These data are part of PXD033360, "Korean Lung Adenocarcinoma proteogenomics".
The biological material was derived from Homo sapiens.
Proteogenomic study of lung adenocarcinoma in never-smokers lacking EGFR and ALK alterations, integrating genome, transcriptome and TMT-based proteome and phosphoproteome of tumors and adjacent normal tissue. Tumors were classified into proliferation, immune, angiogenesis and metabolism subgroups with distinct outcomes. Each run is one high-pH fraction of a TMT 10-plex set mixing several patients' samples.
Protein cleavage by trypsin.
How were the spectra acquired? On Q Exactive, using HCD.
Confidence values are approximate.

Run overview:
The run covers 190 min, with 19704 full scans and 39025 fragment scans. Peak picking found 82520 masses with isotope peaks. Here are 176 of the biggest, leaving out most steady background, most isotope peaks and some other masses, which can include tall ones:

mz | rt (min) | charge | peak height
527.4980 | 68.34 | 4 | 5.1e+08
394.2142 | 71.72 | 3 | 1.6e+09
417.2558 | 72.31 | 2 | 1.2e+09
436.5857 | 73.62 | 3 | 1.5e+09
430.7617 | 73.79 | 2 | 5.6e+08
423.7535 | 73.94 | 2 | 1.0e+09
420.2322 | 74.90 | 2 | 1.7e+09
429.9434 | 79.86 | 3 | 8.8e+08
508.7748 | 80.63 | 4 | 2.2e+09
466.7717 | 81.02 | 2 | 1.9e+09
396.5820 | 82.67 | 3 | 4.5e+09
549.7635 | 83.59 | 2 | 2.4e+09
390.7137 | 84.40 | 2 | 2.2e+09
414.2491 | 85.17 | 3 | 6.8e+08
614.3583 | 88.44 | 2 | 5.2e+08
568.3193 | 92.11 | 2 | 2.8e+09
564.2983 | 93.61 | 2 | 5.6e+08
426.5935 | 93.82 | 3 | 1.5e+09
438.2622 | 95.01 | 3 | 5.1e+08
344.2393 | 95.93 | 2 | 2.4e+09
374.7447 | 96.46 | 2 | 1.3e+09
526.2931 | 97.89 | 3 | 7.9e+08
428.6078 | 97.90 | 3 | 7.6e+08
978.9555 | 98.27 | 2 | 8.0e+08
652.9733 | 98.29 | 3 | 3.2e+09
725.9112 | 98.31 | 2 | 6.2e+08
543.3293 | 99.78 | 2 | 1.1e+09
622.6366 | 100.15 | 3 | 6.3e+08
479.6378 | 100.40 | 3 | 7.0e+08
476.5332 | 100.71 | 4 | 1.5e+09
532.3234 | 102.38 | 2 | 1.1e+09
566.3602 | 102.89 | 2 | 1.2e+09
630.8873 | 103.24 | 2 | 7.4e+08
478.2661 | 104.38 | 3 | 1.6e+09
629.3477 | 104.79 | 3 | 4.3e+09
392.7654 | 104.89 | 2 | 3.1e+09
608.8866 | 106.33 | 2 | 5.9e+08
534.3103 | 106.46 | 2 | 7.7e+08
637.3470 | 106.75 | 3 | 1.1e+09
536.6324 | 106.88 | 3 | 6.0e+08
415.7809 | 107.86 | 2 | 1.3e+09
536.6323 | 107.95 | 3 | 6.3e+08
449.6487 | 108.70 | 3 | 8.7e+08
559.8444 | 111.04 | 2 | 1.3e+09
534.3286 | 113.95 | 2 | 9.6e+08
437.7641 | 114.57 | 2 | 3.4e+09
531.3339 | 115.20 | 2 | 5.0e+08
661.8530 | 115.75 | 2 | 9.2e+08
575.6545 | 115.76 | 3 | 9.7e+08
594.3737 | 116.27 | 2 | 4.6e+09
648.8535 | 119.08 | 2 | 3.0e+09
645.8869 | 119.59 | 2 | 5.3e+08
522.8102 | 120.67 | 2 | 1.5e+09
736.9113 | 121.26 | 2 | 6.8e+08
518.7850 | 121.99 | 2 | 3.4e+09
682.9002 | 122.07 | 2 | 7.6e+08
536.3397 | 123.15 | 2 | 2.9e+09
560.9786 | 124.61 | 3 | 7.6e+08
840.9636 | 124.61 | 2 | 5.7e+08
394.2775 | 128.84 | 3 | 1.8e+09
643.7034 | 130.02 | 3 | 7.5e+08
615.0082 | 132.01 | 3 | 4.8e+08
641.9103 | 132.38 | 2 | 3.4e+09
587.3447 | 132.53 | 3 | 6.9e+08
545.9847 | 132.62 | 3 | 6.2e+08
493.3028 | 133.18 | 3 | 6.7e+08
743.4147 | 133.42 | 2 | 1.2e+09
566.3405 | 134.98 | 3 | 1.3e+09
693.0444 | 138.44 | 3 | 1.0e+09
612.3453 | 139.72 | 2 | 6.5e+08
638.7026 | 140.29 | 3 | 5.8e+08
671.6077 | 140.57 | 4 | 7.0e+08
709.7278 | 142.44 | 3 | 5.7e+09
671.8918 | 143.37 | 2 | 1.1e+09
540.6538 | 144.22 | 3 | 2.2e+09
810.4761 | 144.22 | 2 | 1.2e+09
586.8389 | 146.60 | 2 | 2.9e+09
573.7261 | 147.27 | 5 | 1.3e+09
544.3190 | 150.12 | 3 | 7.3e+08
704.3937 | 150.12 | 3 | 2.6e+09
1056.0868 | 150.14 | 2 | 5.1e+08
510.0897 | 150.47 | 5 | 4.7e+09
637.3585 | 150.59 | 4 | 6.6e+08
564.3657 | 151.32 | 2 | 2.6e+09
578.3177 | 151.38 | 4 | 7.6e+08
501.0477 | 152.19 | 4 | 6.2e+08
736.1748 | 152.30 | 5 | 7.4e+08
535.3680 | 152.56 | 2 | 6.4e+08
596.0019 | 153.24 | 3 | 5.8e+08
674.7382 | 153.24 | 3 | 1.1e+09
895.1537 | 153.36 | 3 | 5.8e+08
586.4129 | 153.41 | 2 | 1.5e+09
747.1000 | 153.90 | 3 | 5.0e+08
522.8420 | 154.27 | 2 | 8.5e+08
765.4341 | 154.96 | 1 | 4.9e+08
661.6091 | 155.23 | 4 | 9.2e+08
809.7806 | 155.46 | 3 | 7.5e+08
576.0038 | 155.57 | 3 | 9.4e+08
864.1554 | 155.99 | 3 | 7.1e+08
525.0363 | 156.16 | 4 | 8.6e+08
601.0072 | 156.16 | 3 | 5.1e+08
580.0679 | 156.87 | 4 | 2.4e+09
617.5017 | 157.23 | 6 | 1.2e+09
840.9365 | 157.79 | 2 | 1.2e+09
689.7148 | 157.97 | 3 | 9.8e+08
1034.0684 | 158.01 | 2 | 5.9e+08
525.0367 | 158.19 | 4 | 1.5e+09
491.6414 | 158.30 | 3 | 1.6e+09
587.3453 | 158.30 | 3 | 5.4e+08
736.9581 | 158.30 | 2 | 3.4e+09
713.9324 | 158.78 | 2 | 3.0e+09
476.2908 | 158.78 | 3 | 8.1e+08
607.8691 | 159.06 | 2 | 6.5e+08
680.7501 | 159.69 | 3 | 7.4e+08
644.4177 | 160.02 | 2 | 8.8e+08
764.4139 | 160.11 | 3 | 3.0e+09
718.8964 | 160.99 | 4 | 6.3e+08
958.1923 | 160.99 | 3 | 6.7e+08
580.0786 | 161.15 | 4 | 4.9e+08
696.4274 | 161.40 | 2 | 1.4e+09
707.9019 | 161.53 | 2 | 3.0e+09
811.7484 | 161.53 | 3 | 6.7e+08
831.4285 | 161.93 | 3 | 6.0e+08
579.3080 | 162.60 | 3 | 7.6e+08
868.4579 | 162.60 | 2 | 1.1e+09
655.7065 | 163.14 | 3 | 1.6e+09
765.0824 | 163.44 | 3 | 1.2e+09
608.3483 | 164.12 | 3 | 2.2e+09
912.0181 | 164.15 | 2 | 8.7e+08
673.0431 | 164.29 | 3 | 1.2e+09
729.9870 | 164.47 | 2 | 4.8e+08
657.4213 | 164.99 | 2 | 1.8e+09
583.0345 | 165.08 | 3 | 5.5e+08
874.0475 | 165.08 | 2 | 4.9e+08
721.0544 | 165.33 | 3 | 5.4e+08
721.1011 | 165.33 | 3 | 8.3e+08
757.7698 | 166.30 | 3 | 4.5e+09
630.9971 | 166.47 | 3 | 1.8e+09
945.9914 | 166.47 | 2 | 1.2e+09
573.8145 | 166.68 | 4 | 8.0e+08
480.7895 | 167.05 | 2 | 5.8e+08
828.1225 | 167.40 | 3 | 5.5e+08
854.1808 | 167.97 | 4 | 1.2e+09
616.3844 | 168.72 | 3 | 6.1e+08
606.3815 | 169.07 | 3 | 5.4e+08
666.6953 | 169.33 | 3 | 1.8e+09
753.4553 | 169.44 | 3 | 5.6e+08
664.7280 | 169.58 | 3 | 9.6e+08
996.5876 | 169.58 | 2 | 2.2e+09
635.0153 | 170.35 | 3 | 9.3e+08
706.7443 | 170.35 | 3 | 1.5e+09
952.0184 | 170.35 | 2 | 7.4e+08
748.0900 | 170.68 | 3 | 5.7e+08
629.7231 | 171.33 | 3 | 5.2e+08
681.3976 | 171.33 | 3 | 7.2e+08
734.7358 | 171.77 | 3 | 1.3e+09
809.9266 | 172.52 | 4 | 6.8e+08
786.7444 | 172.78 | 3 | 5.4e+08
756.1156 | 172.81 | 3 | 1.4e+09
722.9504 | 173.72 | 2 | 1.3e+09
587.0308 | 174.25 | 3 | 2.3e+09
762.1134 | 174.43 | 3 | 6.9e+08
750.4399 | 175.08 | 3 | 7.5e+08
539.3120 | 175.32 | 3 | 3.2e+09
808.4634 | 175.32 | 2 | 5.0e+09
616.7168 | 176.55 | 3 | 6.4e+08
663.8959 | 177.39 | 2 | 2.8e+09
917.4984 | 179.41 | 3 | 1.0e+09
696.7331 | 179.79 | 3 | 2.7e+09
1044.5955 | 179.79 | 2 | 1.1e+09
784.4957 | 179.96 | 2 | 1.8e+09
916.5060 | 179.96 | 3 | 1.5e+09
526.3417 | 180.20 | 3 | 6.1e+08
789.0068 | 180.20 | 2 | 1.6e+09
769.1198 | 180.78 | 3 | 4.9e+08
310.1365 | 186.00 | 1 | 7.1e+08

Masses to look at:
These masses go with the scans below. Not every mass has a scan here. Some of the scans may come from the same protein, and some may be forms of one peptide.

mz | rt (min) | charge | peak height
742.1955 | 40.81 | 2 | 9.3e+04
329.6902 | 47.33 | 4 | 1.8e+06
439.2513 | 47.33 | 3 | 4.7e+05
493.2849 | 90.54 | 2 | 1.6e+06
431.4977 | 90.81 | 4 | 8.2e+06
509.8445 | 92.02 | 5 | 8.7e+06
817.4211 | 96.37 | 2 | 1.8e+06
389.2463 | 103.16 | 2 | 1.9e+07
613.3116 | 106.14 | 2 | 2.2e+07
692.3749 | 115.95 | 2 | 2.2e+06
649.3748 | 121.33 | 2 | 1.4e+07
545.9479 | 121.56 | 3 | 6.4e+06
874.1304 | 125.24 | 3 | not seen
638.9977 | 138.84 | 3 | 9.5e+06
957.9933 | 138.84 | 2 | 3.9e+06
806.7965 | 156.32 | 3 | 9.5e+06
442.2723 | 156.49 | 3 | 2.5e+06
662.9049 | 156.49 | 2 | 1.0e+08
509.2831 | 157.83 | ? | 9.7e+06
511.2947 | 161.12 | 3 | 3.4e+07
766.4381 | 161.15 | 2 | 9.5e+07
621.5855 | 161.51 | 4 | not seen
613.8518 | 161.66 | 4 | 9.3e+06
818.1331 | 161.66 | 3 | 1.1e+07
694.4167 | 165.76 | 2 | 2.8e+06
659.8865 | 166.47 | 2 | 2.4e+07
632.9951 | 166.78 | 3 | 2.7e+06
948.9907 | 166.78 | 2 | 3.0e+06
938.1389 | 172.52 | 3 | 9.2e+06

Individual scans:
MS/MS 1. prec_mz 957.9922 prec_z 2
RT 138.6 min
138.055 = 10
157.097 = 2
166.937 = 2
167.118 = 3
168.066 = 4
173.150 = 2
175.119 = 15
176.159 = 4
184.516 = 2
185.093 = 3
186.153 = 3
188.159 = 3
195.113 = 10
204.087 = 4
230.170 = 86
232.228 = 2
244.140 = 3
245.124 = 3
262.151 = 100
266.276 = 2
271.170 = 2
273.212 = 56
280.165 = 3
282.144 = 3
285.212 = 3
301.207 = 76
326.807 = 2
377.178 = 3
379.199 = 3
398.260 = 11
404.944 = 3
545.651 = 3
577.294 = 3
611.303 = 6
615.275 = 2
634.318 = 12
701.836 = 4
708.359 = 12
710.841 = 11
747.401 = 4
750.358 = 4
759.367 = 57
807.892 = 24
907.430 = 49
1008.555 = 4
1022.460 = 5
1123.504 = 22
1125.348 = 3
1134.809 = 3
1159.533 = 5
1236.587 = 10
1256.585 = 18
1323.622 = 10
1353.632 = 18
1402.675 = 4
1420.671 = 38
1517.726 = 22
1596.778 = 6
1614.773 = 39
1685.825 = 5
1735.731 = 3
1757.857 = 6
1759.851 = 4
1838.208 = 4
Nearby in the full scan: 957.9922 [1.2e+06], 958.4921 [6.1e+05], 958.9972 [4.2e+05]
Fragment assignments: 262.151 [y2] | 230.170 [whole tag] | 301.207 [b1] | 759.367 [y14^2] | 273.212 [a1] | 907.430 [y8] | 1614.773 [y15] | 1420.671 [y13] | 807.892 [y15^2] | 1517.726 [y14] | 1123.504 [y10] | 175.119 [y1] | 634.318 [y6] | 398.260 [b2] | 710.841 [y13^2] | 1323.622 [y12] | 1236.587 [y11] | 195.113 [internal-PP] | 611.303 [internal-PPSLTD] | 1596.778 [y15-18] | 1022.460 [y9] | 701.836 [y13-18^2] | 747.401 [y7] | 750.358 [y14-18^2] | 1402.675 [y13-18] | 1008.555 [b8] | 185.093 [internal-PS] | 379.199 [internal-PPPS] | 577.294 [y5] | 282.144 [internal-PPS] | 377.178 [y3] | 244.140 [y2-18] | 245.124 [y2-17] | 167.118 [internal-PP-28] | 157.097 [internal-PS-28]
Proposed sequence: [TMT6plex]-APPPSLTDC[Carbamidomethyl]IGTVDSR
Estimated confidence: confident, 99%
Source protein: Charged multivesicular body protein 5 (CHMP5, Q9NZZ3)

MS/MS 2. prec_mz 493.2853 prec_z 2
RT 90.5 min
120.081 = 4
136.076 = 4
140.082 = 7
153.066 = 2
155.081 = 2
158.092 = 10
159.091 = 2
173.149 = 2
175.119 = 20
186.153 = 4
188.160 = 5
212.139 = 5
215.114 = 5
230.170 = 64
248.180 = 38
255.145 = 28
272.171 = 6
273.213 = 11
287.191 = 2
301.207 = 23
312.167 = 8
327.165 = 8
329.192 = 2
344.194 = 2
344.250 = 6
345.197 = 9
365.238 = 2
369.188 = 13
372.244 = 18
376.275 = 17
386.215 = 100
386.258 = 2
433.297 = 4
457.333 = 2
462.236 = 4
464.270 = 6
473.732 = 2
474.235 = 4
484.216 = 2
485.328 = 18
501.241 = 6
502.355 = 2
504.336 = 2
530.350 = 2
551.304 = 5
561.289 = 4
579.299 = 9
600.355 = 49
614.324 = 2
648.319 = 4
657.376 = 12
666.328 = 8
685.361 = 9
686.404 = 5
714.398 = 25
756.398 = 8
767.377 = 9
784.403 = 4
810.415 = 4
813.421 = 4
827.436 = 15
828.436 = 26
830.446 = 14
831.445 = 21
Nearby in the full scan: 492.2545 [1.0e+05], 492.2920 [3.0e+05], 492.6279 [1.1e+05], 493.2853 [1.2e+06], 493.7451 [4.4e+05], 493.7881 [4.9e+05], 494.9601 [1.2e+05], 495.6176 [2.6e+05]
Fragment assignments: 386.215 [y4] | 230.170 [whole tag] | 600.355 [b4] | 255.145 [y2-17] | 714.398 [b6] | 301.207 [b1] | 175.119 [y1] | 372.244 [b2] | 485.328 [b3] | 369.188 [y4-17] | 657.376 [b5] | 273.213 [a1] | 158.092 [y1-17] | 685.361 [y7] | 312.167 [y3-17] | 501.241 [y5] | 344.250 [a2] | 272.171 [y2] | 686.404 [a6] | 614.324 [y6] | 457.333 [a3] | 484.216 [y5-17] | 329.192 [y3] | 155.081 [internal-GP]
Proposed sequence: [TMT6plex]-AALDGGPR
Estimated confidence: confident, 99%
Source protein: AP-5 complex subunit beta-1 (AP5B1, Q2VPB7)

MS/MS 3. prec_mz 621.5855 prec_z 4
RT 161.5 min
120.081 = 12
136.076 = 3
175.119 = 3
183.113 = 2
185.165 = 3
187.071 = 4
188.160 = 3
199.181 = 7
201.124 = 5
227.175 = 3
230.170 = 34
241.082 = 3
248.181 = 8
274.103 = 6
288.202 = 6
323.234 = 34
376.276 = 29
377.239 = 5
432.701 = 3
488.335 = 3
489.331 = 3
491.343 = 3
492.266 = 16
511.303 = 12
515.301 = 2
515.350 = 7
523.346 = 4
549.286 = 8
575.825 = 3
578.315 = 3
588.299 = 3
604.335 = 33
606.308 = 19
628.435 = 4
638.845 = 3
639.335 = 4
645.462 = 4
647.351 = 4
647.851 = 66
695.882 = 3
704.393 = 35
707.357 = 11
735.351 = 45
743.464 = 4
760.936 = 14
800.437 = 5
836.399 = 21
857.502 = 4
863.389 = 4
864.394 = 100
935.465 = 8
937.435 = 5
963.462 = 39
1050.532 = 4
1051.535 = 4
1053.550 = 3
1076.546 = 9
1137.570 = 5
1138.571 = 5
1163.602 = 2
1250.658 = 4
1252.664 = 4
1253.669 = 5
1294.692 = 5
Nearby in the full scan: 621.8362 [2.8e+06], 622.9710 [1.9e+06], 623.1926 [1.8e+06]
Fragment assignments: 864.394 [b6] | 647.851 [y9^2] | 735.351 [b5] | 963.462 [b7] | 704.393 [y10^2] | 230.170 [whole tag] | 323.234 [y3^2] | 604.335 [y8^2] | 376.276 [y1] | 836.399 [a6] | 606.308 [b4] | 492.266 [b2] | 760.936 [y11^2] | 120.081 [immonium F] | 511.303 [y6^2] | 707.357 [a5] | 1076.546 [b8] | 549.286 [b3] | 935.465 [a7] | 199.181 [internal-LI-28] | 515.350 [y2-17] | 274.103 [internal-SGE] | 377.239 [b1] | 201.124 [internal-IS] | 1294.692 [y9] | 628.435 [y3-17] | 639.335 [y9-17^2] | 645.462 [y3] | 743.464 [y4-17] | 187.071 [internal-GE] | 857.502 [y5-17] | 575.825 [y7^2] | 695.882 [y10-17^2] | 638.845 [y9-18^2] | 227.175 [internal-LI] | 578.315 [a4] | 588.299 [b4-18] | 183.113 [internal-IS-18]
Proposed sequence: [TMT6plex]-FDGGEEVLISGEFNDLRK[TMT6plex]
Estimated confidence: confident, 99%
Source protein: 2,4-dienoyl-CoA reductase [(3E)-enoyl-CoA-producing], mitochondrial (DECR1, Q16698)

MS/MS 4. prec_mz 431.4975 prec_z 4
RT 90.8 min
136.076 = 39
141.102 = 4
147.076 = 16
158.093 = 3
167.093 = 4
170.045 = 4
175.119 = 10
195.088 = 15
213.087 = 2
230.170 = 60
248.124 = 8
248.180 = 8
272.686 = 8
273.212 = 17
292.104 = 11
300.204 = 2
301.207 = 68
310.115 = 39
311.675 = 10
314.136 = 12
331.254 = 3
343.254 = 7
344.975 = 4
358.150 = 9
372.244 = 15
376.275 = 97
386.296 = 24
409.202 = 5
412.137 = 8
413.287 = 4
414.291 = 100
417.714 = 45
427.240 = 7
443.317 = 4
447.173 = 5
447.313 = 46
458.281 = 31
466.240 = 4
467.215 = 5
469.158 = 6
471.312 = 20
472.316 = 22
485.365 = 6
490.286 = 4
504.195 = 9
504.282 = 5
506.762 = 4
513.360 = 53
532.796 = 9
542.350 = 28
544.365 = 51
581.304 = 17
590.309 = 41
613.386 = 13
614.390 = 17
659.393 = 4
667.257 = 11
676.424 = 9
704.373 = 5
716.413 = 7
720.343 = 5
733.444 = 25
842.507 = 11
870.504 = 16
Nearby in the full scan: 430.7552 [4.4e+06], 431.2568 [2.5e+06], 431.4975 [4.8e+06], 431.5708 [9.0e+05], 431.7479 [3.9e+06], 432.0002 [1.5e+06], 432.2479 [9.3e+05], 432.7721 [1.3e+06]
Fragment assignments: 414.291 [b2] | 376.275 [y1] | 301.207 [b1] | 230.170 [whole tag] | 513.360 [b3] | 544.365 [y3] | 447.313 [y2] | 590.309 [b9^2] | 310.115 [internal-HGD] | 136.076 [immonium Y] | 733.444 [b5] | 386.296 [a2] | 581.304 [b9-18^2] | 273.212 [a1] | 870.504 [b6] | 195.088 [internal-GH] | 842.507 [a6] | 358.150 [internal-YGH] | 532.796 [b8^2] | 676.424 [b4] | 272.686 [y3^2] | 716.413 [y5] | 427.240 [y6^2] | 485.365 [a3] | 504.282 [b7^2] | 447.173 [internal-HHGD] | 167.093 [internal-GH-28] | 659.393 [y4] | 213.087 [internal-DP]
Proposed sequence: [TMT6plex]-ALVYGHHGDPAK[TMT6plex]
Estimated confidence: confident, 99%
Source protein: Enoyl-[acyl-carrier-protein] reductase, mitochondrial (MECR, Q9BV79)

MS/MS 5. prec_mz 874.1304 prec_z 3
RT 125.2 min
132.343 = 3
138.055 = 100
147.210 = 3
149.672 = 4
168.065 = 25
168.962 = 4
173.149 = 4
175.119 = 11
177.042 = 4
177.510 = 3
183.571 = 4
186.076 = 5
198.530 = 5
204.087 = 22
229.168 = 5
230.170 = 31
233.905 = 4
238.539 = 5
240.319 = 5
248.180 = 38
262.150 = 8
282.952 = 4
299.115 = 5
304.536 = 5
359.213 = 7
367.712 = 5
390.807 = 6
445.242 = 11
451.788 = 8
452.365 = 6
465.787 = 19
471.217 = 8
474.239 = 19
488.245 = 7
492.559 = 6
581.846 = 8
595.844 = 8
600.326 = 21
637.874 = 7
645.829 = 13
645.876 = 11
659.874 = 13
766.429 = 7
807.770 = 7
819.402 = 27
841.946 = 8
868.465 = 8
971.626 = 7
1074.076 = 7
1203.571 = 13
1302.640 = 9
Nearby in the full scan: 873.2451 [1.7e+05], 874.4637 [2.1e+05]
Fragment assignments: 230.170 [whole tag] | 819.402 [y7] | 474.239 [b2] | 465.787 [b4^2] | 659.874 [b7^2] | 1203.571 [y11] | 175.119 [y1] | 1302.640 [y12] | 595.844 [b6^2] | 262.150 [y2] | 471.217 [y4-17] | 1074.076 [y17^2] | 766.429 [b9^2] | 359.213 [b1] | 488.245 [y4]
Proposed sequence: [TMT6plex]-EDVK[TMT6plex]PYQVNGVNPAYPESR
Estimated confidence: confident, 99%
Source protein: Protein C-ets-1 (ETS1, P14921)

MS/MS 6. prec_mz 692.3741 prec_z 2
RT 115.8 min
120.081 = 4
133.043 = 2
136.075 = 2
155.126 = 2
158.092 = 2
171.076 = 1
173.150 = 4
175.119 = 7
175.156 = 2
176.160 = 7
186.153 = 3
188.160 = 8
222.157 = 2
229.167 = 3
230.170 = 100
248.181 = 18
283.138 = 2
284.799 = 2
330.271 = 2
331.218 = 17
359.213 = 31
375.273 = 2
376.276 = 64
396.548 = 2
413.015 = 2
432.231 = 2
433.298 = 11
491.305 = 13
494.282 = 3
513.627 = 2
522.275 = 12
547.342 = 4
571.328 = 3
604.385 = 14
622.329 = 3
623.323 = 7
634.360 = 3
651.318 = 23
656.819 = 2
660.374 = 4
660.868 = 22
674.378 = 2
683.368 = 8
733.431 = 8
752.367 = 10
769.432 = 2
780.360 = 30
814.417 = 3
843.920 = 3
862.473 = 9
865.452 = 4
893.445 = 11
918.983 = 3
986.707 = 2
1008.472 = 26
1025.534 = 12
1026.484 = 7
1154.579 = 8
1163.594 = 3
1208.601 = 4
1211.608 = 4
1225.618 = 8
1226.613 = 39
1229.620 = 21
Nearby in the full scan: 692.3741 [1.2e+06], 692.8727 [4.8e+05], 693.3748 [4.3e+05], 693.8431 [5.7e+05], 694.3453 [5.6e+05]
Fragment assignments: 230.170 [whole tag] | 376.276 [y1] | 359.213 [b1] | 780.360 [b4] | 1008.472 [b6] | 651.318 [b3] | 331.218 [a1] | 604.385 [y3] | 491.305 [y2] | 522.275 [b2] | 1025.534 [y6] | 893.445 [b5] | 752.367 [a4] | 862.473 [y5] | 733.431 [y4] | 683.368 [parent-18^2] | 623.323 [a3] | 865.452 [a5] | 494.282 [a2] | 136.075 [immonium Y]
Proposed sequence: [TMT6plex]-EYEEIDK[TMT6plex]
Estimated confidence: confident, 99%
Source protein: Phospholipid-transporting ATPase IF (ATP11B, Q9Y2G3)

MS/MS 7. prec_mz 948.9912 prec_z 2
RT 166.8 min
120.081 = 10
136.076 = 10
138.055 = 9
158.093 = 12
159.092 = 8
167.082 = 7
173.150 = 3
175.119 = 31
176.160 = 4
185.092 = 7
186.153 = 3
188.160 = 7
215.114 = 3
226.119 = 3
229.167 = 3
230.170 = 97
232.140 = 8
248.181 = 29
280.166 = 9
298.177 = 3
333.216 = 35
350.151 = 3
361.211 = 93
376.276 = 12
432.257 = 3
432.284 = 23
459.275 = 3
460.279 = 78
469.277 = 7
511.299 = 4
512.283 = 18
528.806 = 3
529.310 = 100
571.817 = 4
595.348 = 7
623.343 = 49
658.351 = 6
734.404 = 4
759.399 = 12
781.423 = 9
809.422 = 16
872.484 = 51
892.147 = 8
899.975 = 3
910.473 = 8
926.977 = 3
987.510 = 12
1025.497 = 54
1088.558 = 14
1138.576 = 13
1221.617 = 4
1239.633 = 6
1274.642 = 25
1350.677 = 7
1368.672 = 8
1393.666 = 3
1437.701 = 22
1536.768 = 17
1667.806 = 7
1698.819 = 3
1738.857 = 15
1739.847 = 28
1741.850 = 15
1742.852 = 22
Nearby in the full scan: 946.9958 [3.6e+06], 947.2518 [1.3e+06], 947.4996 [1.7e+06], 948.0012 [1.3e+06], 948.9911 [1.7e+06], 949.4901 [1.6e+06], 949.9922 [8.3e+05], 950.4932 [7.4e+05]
Fragment assignments: 529.310 [y5] | 230.170 [whole tag] | 361.211 [b1] | 460.279 [b2] | 1025.497 [b6] | 872.484 [y8] | 623.343 [b3] | 333.216 [a1] | 175.119 [y1] | 1274.642 [y11] | 432.284 [a2] | 1437.701 [y12] | 512.283 [y5-17] | 1536.768 [y13] | 809.422 [b4] | 1088.558 [y10] | 1138.576 [b7] | 987.510 [y9] | 158.093 [y1-17] | 759.399 [y7] | 136.076 [immonium Y] | 781.423 [a4] | 280.166 [internal-PSI-18] | 1368.672 [b9] | 159.092 [immonium W] | 910.473 [b5] | 232.140 [y2] | 595.348 [a3] | 167.082 [internal-PS-18] | 185.092 [internal-PS] | 658.351 [y6] | 1239.633 [b8] | 1221.617 [b8-18] | 511.299 [y5-18] | 215.114 [y2-17] | 432.257 [y4] | 350.151 [internal-YW] | 298.177 [internal-PSI]
Proposed sequence: [TMT6plex]-MVYWTDITEPSIGR
Estimated confidence: confident, 99%
Source protein: Nidogen-1 (NID1, P14543)

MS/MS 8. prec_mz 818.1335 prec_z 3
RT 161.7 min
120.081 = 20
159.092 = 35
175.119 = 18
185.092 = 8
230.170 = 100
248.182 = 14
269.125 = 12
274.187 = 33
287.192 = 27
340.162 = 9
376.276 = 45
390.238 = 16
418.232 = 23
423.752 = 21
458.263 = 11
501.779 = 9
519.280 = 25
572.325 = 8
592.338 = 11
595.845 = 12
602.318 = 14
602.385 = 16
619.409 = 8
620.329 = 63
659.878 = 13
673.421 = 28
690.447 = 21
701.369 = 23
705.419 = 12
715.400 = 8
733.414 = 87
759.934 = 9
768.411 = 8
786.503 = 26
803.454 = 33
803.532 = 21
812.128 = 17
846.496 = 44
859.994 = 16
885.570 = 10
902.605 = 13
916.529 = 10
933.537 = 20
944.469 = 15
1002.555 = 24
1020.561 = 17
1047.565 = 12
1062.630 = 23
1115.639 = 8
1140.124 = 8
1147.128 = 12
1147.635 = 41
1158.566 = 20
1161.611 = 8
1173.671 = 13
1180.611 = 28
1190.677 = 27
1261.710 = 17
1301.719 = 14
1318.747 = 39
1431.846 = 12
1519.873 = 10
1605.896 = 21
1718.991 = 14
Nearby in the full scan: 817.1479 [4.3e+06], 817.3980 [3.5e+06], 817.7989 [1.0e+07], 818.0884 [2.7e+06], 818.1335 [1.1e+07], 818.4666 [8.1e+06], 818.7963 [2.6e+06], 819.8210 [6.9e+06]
Fragment assignments: 230.170 [whole tag] | 733.414 [b5] | 620.329 [b4] | 376.276 [y1] | 846.496 [b6] | 1318.747 [y10] | 803.454 [y13^2] | 673.421 [y4-17] | 287.192 [b1] | 1190.677 [b10] | 786.503 [y5-17] | 519.280 [b3] | 1002.555 [b8-18] | 418.232 [b2] | 1062.630 [y7] | 690.447 [y4] | 803.532 [y5] | 1605.896 [y13] | 933.537 [b7] | 1020.561 [b8] | 1261.710 [b11] | 812.128 [parent-17^3] | 390.238 [a2] | 602.385 [y3-17] | 859.994 [y14^2] | 602.318 [b4-18] | 1718.991 [y14] | 1301.719 [y10-17] | 659.878 [y10^2] | 902.605 [y6] | 1173.671 [y8-17] | 705.419 [a5] | 595.845 [y8^2] | 592.338 [a4] | 885.570 [y6-17] | 916.529 [y15^2] | 759.934 [y12^2] | 1115.639 [b9-18] | 619.409 [y3] | 715.400 [b5-18]
Proposed sequence: [TMT6plex]-GMTTLLSSLGAQC[Carbamidomethyl]VIASRK[TMT6plex] with an M+1 precursor
Estimated confidence: confident, 99%
Source protein: 2,4-dienoyl-CoA reductase [(3E)-enoyl-CoA-producing], mitochondrial (DECR1, Q16698)

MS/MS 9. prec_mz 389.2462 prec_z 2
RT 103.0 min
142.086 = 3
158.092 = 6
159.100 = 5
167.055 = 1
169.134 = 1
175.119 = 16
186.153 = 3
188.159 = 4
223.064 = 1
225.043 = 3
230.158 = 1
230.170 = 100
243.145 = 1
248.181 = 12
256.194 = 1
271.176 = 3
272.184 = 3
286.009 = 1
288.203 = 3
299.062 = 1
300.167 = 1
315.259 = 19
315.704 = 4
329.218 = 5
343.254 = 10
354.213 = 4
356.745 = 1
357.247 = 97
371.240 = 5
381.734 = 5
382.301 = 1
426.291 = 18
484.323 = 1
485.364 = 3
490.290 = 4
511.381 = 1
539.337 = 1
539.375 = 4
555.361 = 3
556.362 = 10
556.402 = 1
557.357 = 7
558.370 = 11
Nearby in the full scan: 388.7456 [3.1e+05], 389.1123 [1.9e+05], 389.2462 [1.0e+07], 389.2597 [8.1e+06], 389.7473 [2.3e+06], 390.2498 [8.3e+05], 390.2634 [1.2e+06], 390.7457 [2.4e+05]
Fragment assignments: no assignments
Proposed sequence: no reliable match

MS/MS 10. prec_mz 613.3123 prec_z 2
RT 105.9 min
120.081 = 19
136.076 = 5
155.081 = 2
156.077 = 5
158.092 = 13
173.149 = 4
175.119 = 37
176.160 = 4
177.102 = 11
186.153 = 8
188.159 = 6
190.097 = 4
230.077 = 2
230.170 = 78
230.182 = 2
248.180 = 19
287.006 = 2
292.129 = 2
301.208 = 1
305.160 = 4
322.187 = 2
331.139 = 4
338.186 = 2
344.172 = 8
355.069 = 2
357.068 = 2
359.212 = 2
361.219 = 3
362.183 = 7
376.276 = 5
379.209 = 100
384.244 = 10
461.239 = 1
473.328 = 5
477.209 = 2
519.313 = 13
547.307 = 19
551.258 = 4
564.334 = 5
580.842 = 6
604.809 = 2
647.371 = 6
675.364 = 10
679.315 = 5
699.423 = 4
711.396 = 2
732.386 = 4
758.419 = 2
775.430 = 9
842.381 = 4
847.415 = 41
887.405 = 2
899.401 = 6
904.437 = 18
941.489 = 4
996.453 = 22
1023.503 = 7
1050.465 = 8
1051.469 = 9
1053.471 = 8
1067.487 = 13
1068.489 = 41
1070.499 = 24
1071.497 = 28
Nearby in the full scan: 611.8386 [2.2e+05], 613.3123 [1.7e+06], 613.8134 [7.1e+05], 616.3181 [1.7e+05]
Fragment assignments: 379.209 [y3] | 230.170 [whole tag] | 847.415 [b6] | 175.119 [y1] | 547.307 [b3] | 120.081 [immonium F] | 904.437 [b7] | 158.092 [y1-17] | 519.313 [a3] | 675.364 [b4] | 384.244 [b2] | 362.183 [y3-17] | 647.371 [a4] | 899.401 [y8] | 136.076 [immonium Y] | 679.315 [y6] | 732.386 [b5] | 842.381 [y7] | 305.160 [y2-17] | 551.258 [y5] | 292.129 [internal-YQ] | 887.405 [b7-17] | 230.077 [internal-GDG] | 322.187 [y2] | 477.209 [y4-17]
Proposed sequence: [TMT6plex]-PGYQGDGFR
Estimated confidence: confident, 99%
Source protein: Nidogen-1 (NID1, P14543)

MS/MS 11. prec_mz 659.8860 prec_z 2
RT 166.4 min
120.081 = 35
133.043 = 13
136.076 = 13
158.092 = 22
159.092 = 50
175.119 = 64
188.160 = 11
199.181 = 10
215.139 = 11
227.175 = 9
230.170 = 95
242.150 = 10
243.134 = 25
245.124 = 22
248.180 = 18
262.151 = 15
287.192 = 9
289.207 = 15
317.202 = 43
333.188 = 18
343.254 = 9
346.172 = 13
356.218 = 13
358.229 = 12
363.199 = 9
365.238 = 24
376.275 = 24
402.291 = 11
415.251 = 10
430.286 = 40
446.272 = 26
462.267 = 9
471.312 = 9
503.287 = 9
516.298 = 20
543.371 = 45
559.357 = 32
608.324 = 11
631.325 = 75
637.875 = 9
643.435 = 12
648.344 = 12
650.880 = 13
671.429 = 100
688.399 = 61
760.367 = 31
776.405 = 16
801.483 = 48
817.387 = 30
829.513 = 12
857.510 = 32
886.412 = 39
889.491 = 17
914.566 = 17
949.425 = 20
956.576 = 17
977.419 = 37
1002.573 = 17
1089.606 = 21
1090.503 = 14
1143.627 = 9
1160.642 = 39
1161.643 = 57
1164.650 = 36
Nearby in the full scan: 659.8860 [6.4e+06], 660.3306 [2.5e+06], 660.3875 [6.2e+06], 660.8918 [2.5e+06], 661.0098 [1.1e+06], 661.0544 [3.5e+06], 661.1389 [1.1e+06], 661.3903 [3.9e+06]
Fragment assignments: 671.429 [b4] | 230.170 [whole tag] | 631.325 [y5-17] | 175.119 [y1] | 159.092 [immonium W] | 543.371 [b3] | 317.202 [b1] | 430.286 [b2] | 857.510 [b5] | 158.092 [y1-17] | 245.124 [y2-17] | 889.491 [y7] | 956.576 [b6] | 1002.573 [y8] | 776.405 [y6] | 262.151 [y2] | 289.207 [a1] | 650.880 [parent-18^2] | 346.172 [y3-17] | 829.513 [a5] | 648.344 [y5] | 643.435 [a4] | 402.291 [a2] | 199.181 [internal-LL-28] | 242.150 [internal-LQ] | 363.199 [y3] | 462.267 [y4] | 227.175 [internal-LL]
Proposed sequence: [TMT6plex]-SLLQWVTSR
Estimated confidence: confident, 99%
Source protein: Protein farnesyltransferase subunit beta (FNTB, P49356)

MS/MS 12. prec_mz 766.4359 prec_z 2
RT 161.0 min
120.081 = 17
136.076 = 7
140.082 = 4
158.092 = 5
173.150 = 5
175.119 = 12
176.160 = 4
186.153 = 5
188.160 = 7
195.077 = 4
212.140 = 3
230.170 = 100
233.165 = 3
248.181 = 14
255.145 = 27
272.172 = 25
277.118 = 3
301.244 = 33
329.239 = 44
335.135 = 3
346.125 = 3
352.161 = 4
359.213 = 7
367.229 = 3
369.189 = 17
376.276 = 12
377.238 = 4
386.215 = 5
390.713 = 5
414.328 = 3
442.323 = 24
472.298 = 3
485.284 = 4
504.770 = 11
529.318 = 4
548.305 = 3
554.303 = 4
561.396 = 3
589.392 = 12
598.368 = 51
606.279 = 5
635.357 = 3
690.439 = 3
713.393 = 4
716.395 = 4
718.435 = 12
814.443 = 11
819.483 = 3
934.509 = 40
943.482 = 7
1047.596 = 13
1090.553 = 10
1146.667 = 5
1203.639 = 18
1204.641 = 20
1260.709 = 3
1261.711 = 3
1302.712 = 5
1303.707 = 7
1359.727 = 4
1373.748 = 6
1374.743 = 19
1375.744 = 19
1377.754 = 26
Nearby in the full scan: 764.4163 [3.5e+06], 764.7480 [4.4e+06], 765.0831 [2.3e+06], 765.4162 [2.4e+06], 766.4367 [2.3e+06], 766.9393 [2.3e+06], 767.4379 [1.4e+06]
Fragment assignments: 230.170 [whole tag] | 598.368 [y5] | 329.239 [b1] | 934.509 [b6] | 301.244 [a1] | 255.145 [y2-17] | 272.172 [y2] | 442.323 [b2] | 1204.641 [y10 M+1] | 1203.639 [y10] | 120.081 [immonium F] | 369.189 [y3-17] | 1047.596 [b7] | 718.435 [b4] | 175.119 [y1] | 589.392 [b3] | 814.443 [y7] | 1090.553 [y9] | 943.482 [y8] | 386.215 [y3] | 158.092 [y1-17] | 1146.667 [b8] | 713.393 [y6] | 485.284 [y4] | 561.396 [a3] | 414.328 [a2] | 690.439 [a4] | 819.483 [b5] | 1261.711 [b9 M+1] | 346.125 [internal-ETD] | 277.118 [internal-FE] | 1260.709 [b9]
Proposed sequence: [TMT6plex]-VLFETDLVNPR
Estimated confidence: confident, 99%
Source protein: Nidogen-1 (NID1, P14543)

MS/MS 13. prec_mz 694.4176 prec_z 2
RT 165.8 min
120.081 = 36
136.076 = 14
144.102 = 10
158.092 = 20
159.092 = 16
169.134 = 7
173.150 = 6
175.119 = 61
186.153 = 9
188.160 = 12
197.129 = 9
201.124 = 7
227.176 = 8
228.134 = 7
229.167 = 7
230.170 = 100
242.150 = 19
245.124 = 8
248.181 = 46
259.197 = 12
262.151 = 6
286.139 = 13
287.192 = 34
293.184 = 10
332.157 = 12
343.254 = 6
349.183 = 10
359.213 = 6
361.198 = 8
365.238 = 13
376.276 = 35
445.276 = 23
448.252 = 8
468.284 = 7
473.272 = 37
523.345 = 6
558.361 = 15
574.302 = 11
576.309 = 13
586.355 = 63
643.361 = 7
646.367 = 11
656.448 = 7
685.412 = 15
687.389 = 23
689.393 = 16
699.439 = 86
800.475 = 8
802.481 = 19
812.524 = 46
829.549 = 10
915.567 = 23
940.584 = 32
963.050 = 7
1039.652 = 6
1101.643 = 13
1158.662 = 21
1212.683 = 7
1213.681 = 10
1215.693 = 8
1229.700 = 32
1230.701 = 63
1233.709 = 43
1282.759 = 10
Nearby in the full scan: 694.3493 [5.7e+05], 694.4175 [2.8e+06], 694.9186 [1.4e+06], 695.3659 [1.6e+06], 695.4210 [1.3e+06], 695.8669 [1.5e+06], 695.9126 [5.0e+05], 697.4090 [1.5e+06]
Fragment assignments: 230.170 [whole tag] | 699.439 [b4] | 586.355 [b3] | 175.119 [y1] | 812.524 [b5] | 473.272 [b2] | 287.192 [b1] | 940.584 [b6] | 915.567 [y8] | 445.276 [a2] | 158.092 [y1-17] | 802.481 [y7] | 242.150 [internal-LQ] | 159.092 [immonium W] | 689.393 [y6] | 685.412 [parent-18^2] | 558.361 [a3] | 1101.643 [y9] | 576.309 [y5] | 332.157 [y3-17] | 259.197 [a1] | 349.183 [y3] | 227.176 [internal-LL] | 448.252 [y4] | 245.124 [y2-17] | 228.134 [internal-QV] | 262.151 [y2] | 1039.652 [b7]
Proposed sequence: [TMT6plex]-GWLLLQVSSR
Estimated confidence: confident, 99%
Source protein: High affinity immunoglobulin gamma Fc receptor I (FCGR1A, P12314) (or a close relative)

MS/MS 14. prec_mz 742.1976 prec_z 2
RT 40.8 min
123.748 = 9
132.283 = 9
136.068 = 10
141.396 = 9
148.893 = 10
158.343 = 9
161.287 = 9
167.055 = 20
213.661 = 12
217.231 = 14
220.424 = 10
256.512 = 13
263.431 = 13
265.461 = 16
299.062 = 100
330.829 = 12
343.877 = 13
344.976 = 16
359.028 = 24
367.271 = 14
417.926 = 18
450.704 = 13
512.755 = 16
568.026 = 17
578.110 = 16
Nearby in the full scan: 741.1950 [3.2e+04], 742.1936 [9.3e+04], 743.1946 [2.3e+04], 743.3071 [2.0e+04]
Fragment assignments: no assignments
Proposed sequence: none found

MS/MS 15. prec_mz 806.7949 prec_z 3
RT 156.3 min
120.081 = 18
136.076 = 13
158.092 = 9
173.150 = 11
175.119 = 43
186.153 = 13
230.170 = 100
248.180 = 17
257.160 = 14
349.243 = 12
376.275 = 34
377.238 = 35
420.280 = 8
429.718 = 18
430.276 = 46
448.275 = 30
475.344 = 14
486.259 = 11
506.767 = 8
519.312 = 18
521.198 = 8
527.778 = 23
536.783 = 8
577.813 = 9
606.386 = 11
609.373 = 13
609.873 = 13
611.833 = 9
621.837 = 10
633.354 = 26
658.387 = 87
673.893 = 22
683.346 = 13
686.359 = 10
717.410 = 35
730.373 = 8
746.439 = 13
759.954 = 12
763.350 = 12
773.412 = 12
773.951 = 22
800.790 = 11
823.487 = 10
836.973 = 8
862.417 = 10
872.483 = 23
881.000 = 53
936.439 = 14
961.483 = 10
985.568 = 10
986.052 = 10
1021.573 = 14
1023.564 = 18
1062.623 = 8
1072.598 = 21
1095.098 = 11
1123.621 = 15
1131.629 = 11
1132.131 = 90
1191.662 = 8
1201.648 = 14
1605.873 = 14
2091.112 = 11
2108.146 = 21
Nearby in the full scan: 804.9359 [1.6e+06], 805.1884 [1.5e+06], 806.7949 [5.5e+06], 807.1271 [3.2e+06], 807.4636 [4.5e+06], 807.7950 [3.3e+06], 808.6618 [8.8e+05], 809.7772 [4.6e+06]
Fragment assignments: 230.170 [whole tag] | 658.387 [y6] | 881.000 [b12^2] | 430.276 [y4] | 175.119 [y1] | 717.410 [b9^2] | 377.238 [b1] | 448.275 [b2] | 633.354 [b4] | 872.483 [y8] | 773.951 [b10^2] | 673.893 [b8^2] | 1072.598 [y10] | 519.312 [b3] | 120.081 [immonium F] | 1023.564 [b15^2] | 1021.573 [y17^2] | 257.160 [y2-17] | 1201.648 [y11] | 746.439 [b5] | 609.873 [b7^2 M+1] | 609.373 [b7^2] | 773.412 [y7] | 349.243 [a1] | 800.790 [parent-18^3] | 823.487 [b11^2] | 986.052 [y16^2] | 985.568 [y9] | 158.092 [y1-17] | 836.973 [y13^2] | 420.280 [a2]
Proposed sequence: [TMT6plex]-FAANINK[TMT6plex]ESIVDVEGVVR
Estimated confidence: confident, 99%
Source protein: Aspartate--tRNA ligase, cytoplasmic (DARS1, P14868)

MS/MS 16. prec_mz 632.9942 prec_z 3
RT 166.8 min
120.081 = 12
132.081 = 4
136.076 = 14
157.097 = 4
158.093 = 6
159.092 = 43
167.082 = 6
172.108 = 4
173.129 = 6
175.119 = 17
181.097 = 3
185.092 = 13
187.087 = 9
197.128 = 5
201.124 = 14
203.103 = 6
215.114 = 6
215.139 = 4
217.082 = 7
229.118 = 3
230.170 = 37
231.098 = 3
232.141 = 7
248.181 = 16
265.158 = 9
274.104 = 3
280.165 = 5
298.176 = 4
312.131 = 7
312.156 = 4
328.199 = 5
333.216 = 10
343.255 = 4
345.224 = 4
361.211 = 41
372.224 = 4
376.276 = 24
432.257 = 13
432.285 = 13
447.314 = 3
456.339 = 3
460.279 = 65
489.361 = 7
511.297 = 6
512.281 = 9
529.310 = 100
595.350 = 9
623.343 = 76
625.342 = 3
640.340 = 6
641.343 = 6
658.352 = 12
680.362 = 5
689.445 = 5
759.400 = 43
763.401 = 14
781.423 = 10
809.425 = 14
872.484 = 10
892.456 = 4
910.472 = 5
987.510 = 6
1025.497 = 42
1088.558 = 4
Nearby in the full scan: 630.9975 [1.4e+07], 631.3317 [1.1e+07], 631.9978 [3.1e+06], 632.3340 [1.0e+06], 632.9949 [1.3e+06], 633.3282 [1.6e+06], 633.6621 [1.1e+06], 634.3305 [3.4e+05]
Same neutral mass as scan 7, in a different charge state and at about the same time. Shared peaks include scan 7's y2, y4, y5, y6, y7, y8, y9 and y10.
Fragment assignments: 529.310 [y5] | 623.343 [b3] | 460.279 [b2] | 759.400 [y7] | 159.092 [immonium W] | 1025.497 [b6] | 361.211 [b1] | 230.170 [whole tag] | 175.119 [y1] | 809.425 [b4] | 201.124 [internal-SI] | 136.076 [immonium Y] | 432.285 [a2] | 185.092 [internal-PS] | 432.257 [y4] | 658.352 [y6] | 781.423 [a4] | 333.216 [a1] | 872.484 [y8] | 595.350 [a3] | 265.158 [y5^2] | 512.281 [y5-17] | 232.141 [y2] | 217.082 [internal-TD] | 987.510 [y9] | 173.129 [internal-SI-28] | 215.114 [y2-17] | 158.093 [y1-17] | 511.297 [y5-18] | 167.082 [internal-PS-18] | 203.103 [internal-TE-28] | 640.340 [y6-18] | 910.472 [b5] | 197.128 [internal-IT-18] | 280.165 [internal-PSI-18] | 328.199 [y3-17] | 157.097 [internal-PS-28] | 345.224 [y3] | 1088.558 [y10] | 298.176 [internal-PSI] | 215.139 [internal-IT] | 892.456 [b5-18] | 231.098 [internal-TE] | 229.118 [internal-DI]
Proposed sequence: [TMT6plex]-MVYWTDITEPSIGR
Estimated confidence: confident, 99%
Source protein: Nidogen-1 (NID1, P14543)

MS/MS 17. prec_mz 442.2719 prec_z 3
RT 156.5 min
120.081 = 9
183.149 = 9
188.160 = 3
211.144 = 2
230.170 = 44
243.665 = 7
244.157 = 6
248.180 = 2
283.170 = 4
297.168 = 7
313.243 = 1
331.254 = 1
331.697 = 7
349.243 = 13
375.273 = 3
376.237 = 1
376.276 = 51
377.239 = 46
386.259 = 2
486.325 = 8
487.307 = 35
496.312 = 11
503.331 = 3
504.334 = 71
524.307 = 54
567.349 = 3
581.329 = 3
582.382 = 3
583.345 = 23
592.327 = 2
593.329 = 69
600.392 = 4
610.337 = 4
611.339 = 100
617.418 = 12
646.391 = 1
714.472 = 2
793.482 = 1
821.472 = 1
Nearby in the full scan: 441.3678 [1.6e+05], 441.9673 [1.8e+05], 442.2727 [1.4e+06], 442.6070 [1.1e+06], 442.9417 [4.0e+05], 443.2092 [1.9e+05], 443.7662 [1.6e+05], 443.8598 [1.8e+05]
Fragment assignments: 611.339 [b3] | 504.334 [y2] | 593.329 [b3-18] | 524.307 [b2] | 376.276 [y1] | 377.239 [b1] | 230.170 [whole tag] | 487.307 [y2-17] | 583.345 [a3] | 349.243 [a1] | 617.418 [y3] | 496.312 [a2] | 183.149 [internal-PL-28] | 120.081 [immonium F] | 486.325 [y2-18] | 244.157 [y2-17^2] | 600.392 [y3-17] | 211.144 [internal-PL] | 714.472 [y4] | 793.482 [a5] | 821.472 [b5]
Proposed sequence: [TMT6plex]-FFSPLQK[TMT6plex]
Estimated confidence: confident, 99%
Source protein: 2,4-dienoyl-CoA reductase [(3E)-enoyl-CoA-producing], mitochondrial (DECR1, Q16698)

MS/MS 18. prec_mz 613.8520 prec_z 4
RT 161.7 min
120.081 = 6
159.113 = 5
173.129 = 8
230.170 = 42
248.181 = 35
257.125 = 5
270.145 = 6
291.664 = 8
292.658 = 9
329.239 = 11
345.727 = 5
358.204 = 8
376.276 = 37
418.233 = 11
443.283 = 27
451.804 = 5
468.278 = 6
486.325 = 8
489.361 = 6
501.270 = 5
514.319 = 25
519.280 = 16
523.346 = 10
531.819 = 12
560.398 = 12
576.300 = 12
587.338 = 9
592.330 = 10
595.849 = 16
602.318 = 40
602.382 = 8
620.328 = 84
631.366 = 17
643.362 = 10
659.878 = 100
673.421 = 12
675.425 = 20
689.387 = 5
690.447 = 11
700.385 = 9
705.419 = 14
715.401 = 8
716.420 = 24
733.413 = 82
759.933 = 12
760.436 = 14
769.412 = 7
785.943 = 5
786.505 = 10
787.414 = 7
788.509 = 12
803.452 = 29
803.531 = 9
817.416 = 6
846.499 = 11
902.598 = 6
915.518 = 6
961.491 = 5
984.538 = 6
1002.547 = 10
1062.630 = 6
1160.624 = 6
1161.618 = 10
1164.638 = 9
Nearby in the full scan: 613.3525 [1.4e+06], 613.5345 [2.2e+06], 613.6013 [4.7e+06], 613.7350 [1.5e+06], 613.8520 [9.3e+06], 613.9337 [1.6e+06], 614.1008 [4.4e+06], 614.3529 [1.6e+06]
Fragment assignments: 659.878 [y10^2] | 620.328 [b4] | 733.413 [b5] | 230.170 [whole tag] | 602.318 [b4-18] | 376.276 [y1] | 803.452 [y13^2] | 716.420 [y11^2] | 631.366 [y9^2] | 519.280 [b3] | 595.849 [y8^2] | 705.419 [a5] | 760.436 [y12^2 M+1] | 673.421 [y4-17] | 759.933 [y12^2] | 531.819 [y7^2] | 418.233 [b2] | 846.499 [b6] | 690.447 [y4] | 592.330 [a4] | 1002.547 [b8-18] | 786.505 [y5-17] | 587.338 [y8-17^2] | 803.531 [y5] | 602.382 [y3-17] | 715.401 [b5-18] | 902.598 [y6] | 915.518 [b7-18] | 1062.630 [y7] | 345.727 [y4^2] | 501.270 [b3-18] | 257.125 [internal-GAQ] | 451.804 [y6^2]
Proposed sequence: [TMT6plex]-GMTTLLSSLGAQC[Carbamidomethyl]VIASRK[TMT6plex] with an M+1 precursor
Estimated confidence: confident, 99%
Source protein: 2,4-dienoyl-CoA reductase [(3E)-enoyl-CoA-producing], mitochondrial (DECR1, Q16698)

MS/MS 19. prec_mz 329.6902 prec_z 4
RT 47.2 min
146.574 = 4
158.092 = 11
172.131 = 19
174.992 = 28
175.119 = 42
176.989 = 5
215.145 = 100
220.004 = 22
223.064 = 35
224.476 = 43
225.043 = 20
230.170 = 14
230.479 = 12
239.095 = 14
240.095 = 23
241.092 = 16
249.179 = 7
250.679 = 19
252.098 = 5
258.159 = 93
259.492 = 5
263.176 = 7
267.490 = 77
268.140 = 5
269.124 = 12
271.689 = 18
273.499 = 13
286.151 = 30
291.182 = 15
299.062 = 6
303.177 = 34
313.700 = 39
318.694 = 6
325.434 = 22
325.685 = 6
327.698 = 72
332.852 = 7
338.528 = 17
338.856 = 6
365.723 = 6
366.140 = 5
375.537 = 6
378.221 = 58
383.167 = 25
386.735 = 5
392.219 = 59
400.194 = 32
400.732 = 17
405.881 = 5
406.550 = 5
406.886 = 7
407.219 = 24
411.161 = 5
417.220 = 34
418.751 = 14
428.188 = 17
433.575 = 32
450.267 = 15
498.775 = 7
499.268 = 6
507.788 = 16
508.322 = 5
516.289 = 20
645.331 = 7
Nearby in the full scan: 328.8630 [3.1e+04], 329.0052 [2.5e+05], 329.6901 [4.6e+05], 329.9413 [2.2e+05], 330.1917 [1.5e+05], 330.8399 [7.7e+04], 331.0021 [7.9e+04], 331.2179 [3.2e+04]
Fragment assignments: 267.490 [b4^3] | 327.698 [b3-17^2] | 392.219 [b4-17^2] | 224.476 [b3^3] | 175.119 [y1] | 417.220 [y3] | 303.177 [y2] | 400.194 [y3-17] | 286.151 [y2-17] | 325.434 [parent-17^4] | 516.289 [y4] | 271.689 [b2^2] | 400.732 [b4^2] | 338.528 [b6^3] | 450.267 [b5^2] | 230.170 [whole tag] | 158.092 [y1-17] | 263.176 [b2-17^2] | 498.775 [b6-17^2] | 645.331 [y5] | 325.685 [parent-17^4 M+1]
Proposed sequence: [TMT6plex]-RREEVNQR
Estimated confidence: confident, 99%
Source protein: Nuclear receptor-binding protein (NRBP1, Q9UHY1)

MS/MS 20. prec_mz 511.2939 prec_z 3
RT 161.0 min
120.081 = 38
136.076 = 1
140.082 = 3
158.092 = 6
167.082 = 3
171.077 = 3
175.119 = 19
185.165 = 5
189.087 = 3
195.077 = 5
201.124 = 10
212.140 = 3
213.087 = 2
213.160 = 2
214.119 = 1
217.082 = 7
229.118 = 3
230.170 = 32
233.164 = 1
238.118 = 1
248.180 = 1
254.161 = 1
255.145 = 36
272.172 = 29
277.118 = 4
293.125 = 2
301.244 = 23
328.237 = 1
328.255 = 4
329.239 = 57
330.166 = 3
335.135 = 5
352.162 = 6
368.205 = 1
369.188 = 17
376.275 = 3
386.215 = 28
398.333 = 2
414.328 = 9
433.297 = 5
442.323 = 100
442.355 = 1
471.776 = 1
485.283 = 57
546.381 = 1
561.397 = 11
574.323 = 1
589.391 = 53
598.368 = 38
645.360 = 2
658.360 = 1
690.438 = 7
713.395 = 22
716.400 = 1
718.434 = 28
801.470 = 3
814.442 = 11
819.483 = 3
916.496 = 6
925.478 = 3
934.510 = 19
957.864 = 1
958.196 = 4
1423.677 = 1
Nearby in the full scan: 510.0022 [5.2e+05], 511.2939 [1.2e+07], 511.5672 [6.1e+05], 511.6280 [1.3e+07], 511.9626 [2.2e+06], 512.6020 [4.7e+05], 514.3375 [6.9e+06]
The same neutral mass as scan 12, in a different charge state and at about the same time. The peaks in common include scan 12's b6, y1, y2, y3, y4, y5, y6 and y7.
Fragment assignments: 442.323 [b2] | 485.283 [y4] | 329.239 [b1] | 589.391 [b3] | 120.081 [immonium F] | 598.368 [y5] | 255.145 [y2-17] | 230.170 [whole tag] | 272.172 [y2] | 718.434 [b4] | 386.215 [y3] | 301.244 [a1] | 713.395 [y6] | 934.510 [b6] | 175.119 [y1] | 369.188 [y3-17] | 561.397 [a3] | 814.442 [y7] | 201.124 [internal-DL-28] | 414.328 [a2] | 217.082 [internal-TD] | 690.438 [a4] | 158.092 [y1-17] | 916.496 [b6-18] | 185.165 [internal-LV-28] | 277.118 [internal-FE] | 189.087 [internal-TD-28] | 330.166 [internal-TDL] | 925.478 [y8-18] | 229.118 [internal-DL] | 801.470 [b5-18] | 819.483 [b5] | 213.160 [internal-LV] | 214.119 [internal-VN] | 368.205 [y3-18] | 254.161 [y2-18]
Proposed sequence: [TMT6plex]-VLFETDLVNPR
Estimated confidence: confident, 99%
Source protein: Nidogen-1 (NID1, P14543)

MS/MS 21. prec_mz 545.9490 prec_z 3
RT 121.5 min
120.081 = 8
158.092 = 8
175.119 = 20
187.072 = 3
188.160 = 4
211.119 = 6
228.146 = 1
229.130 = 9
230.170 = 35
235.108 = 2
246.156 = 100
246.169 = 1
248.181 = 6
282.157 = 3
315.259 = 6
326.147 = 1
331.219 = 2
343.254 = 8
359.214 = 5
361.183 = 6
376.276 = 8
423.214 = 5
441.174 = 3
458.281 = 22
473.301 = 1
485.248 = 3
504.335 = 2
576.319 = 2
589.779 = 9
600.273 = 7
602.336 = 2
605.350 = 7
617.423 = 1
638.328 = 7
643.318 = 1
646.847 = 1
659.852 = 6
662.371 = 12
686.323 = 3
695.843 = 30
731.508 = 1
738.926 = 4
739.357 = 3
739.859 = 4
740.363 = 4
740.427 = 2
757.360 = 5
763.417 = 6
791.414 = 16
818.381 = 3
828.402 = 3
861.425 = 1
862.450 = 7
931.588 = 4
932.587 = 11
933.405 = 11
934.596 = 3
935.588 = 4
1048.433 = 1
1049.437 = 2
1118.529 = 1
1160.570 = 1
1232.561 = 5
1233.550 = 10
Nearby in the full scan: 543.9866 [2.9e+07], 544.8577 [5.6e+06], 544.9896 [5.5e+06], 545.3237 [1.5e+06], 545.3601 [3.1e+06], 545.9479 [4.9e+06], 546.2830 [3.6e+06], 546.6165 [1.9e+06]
Fragment assignments: 246.156 [y2] | 230.170 [whole tag] | 695.843 [b11^2] | 458.281 [b2] | 175.119 [y1] | 791.414 [b5] | 662.371 [b4] | 589.779 [y11^2] | 229.130 [y2-17] | 158.092 [y1-17] | 343.254 [b1] | 120.081 [immonium F] | 605.350 [b3] | 638.328 [b10^2] | 862.450 [b6] | 315.259 [a1] | 763.417 [a5] | 361.183 [y3] | 757.360 [y7-17] | 423.214 [y8^2] | 828.402 [y8-17] | 187.072 [internal-GE] | 686.323 [y6-17] | 228.146 [y2-18]
Proposed sequence: [TMT6plex]-IDFGEAARADDAR
Estimated confidence: confident, 99%
Source protein: Guanine nucleotide-binding protein G(i) subunit alpha-3 (GNAI3, P08754)

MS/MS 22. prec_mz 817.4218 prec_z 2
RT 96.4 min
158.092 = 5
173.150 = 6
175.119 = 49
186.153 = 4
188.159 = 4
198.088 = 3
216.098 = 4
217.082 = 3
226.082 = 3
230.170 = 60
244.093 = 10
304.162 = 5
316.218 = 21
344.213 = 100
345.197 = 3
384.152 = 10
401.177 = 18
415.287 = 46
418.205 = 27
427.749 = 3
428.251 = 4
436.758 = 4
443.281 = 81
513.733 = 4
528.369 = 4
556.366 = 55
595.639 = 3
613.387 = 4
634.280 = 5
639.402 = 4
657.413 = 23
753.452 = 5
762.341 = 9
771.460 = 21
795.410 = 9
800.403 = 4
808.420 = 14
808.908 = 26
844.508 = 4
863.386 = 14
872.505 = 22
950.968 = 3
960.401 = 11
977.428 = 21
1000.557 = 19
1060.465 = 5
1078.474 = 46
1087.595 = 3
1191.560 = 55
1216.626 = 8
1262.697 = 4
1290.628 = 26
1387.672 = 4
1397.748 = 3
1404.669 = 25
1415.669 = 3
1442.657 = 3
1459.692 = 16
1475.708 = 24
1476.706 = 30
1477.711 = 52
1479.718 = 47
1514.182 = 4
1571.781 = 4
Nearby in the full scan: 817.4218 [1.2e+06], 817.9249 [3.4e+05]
Fragment assignments: 344.213 [b1] | 443.281 [b2] | 230.170 [whole tag] | 556.366 [b3] | 1191.560 [y10] | 175.119 [y1] | 1078.474 [y9] | 415.287 [a2] | 418.205 [y3] | 808.908 [parent-17^2] | 1290.628 [y11] | 657.413 [b4] | 872.505 [b6] | 977.428 [y8] | 316.218 [a1] | 771.460 [b5] | 1000.557 [b7] | 401.177 [y3-17] | 863.386 [y7] | 808.420 [parent-18^2] | 960.401 [y8-17] | 244.093 [internal-EN] | 762.341 [y6] | 634.280 [y5] | 158.092 [y1-17] | 304.162 [y2] | 753.452 [b5-18] | 1060.465 [y9-18] | 844.508 [a6] | 216.098 [internal-TN] | 639.402 [b4-18] | 528.369 [a3] | 428.251 [internal-VLTN] | 1087.595 [b8] | 226.082 [internal-EN-18] | 198.088 [internal-TN-18] | 217.082 [internal-SE]
Proposed sequence: [TMT6plex]-NVLTNTQSENER
Estimated confidence: confident, 99%
Source protein: Protein bicaudal D homolog 2 (BICD2, Q8TD16)

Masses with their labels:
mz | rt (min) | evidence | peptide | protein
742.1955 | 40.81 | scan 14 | unassigned | -
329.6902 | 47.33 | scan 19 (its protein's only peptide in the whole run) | [TMT6plex]-RREEVNQR | NRBP1 (rests on one peptide)
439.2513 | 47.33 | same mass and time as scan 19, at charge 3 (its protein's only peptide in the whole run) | [TMT6plex]-RREEVNQR | NRBP1 (rests on one peptide)
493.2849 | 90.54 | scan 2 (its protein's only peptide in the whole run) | [TMT6plex]-AALDGGPR | AP5B1 (rests on one peptide)
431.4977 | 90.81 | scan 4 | [TMT6plex]-ALVYGHHGDPAK[TMT6plex] | MECR
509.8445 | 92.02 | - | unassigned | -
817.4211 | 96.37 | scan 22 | [TMT6plex]-NVLTNTQSENER | BICD2
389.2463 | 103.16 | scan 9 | unassigned | -
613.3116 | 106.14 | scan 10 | [TMT6plex]-PGYQGDGFR | NID1
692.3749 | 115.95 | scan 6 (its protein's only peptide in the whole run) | [TMT6plex]-EYEEIDK[TMT6plex] | ATP11B (rests on one peptide)
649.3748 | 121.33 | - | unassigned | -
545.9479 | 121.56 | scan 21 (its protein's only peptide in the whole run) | [TMT6plex]-IDFGEAARADDAR | GNAI3 (rests on one peptide)
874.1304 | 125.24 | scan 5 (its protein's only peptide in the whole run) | [TMT6plex]-EDVK[TMT6plex]PYQVNGVNPAYPESR | ETS1 (rests on one peptide)
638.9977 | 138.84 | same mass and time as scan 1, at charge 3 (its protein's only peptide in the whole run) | [TMT6plex]-APPPSLTDC[Carbamidomethyl]IGTVDSR | CHMP5 (rests on one peptide)
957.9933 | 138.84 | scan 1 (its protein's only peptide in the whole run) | [TMT6plex]-APPPSLTDC[Carbamidomethyl]IGTVDSR | CHMP5 (rests on one peptide)
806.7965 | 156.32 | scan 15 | [TMT6plex]-FAANINK[TMT6plex]ESIVDVEGVVR | DARS1
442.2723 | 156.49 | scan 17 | [TMT6plex]-FFSPLQK[TMT6plex] | DECR1
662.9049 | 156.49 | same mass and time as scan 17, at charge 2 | [TMT6plex]-FFSPLQK[TMT6plex] | DECR1
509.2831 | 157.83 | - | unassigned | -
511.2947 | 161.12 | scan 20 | [TMT6plex]-VLFETDLVNPR | NID1
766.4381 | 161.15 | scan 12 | [TMT6plex]-VLFETDLVNPR | NID1
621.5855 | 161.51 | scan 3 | [TMT6plex]-FDGGEEVLISGEFNDLRK[TMT6plex] | DECR1
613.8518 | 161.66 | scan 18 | [TMT6plex]-GMTTLLSSLGAQC[Carbamidomethyl]VIASRK[TMT6plex] with an M+1 precursor | DECR1
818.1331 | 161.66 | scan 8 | [TMT6plex]-GMTTLLSSLGAQC[Carbamidomethyl]VIASRK[TMT6plex] with an M+1 precursor | DECR1
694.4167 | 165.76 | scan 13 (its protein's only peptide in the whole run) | [TMT6plex]-GWLLLQVSSR | FCGR1A (or a close relative) (rests on one peptide)
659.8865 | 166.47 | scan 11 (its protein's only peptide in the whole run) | [TMT6plex]-SLLQWVTSR | FNTB (rests on one peptide)
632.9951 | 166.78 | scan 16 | [TMT6plex]-MVYWTDITEPSIGR | NID1
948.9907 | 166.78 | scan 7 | [TMT6plex]-MVYWTDITEPSIGR | NID1
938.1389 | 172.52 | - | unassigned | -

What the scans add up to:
- Scans 3, 8, 17 and 18: 3 peptides of 2,4-dienoyl-CoA reductase [(3E)-enoyl-CoA-producing], mitochondrial (DECR1, Q16698). These scans cover residues 43-49, 74-92 and 299-316 of its 335 residues.
- Scans 7, 10, 12, 16 and 20: 3 peptides of Nidogen-1 (NID1, P14543). These scans cover residues 830-838, 991-1004 and 1057-1067 of its 1247 residues.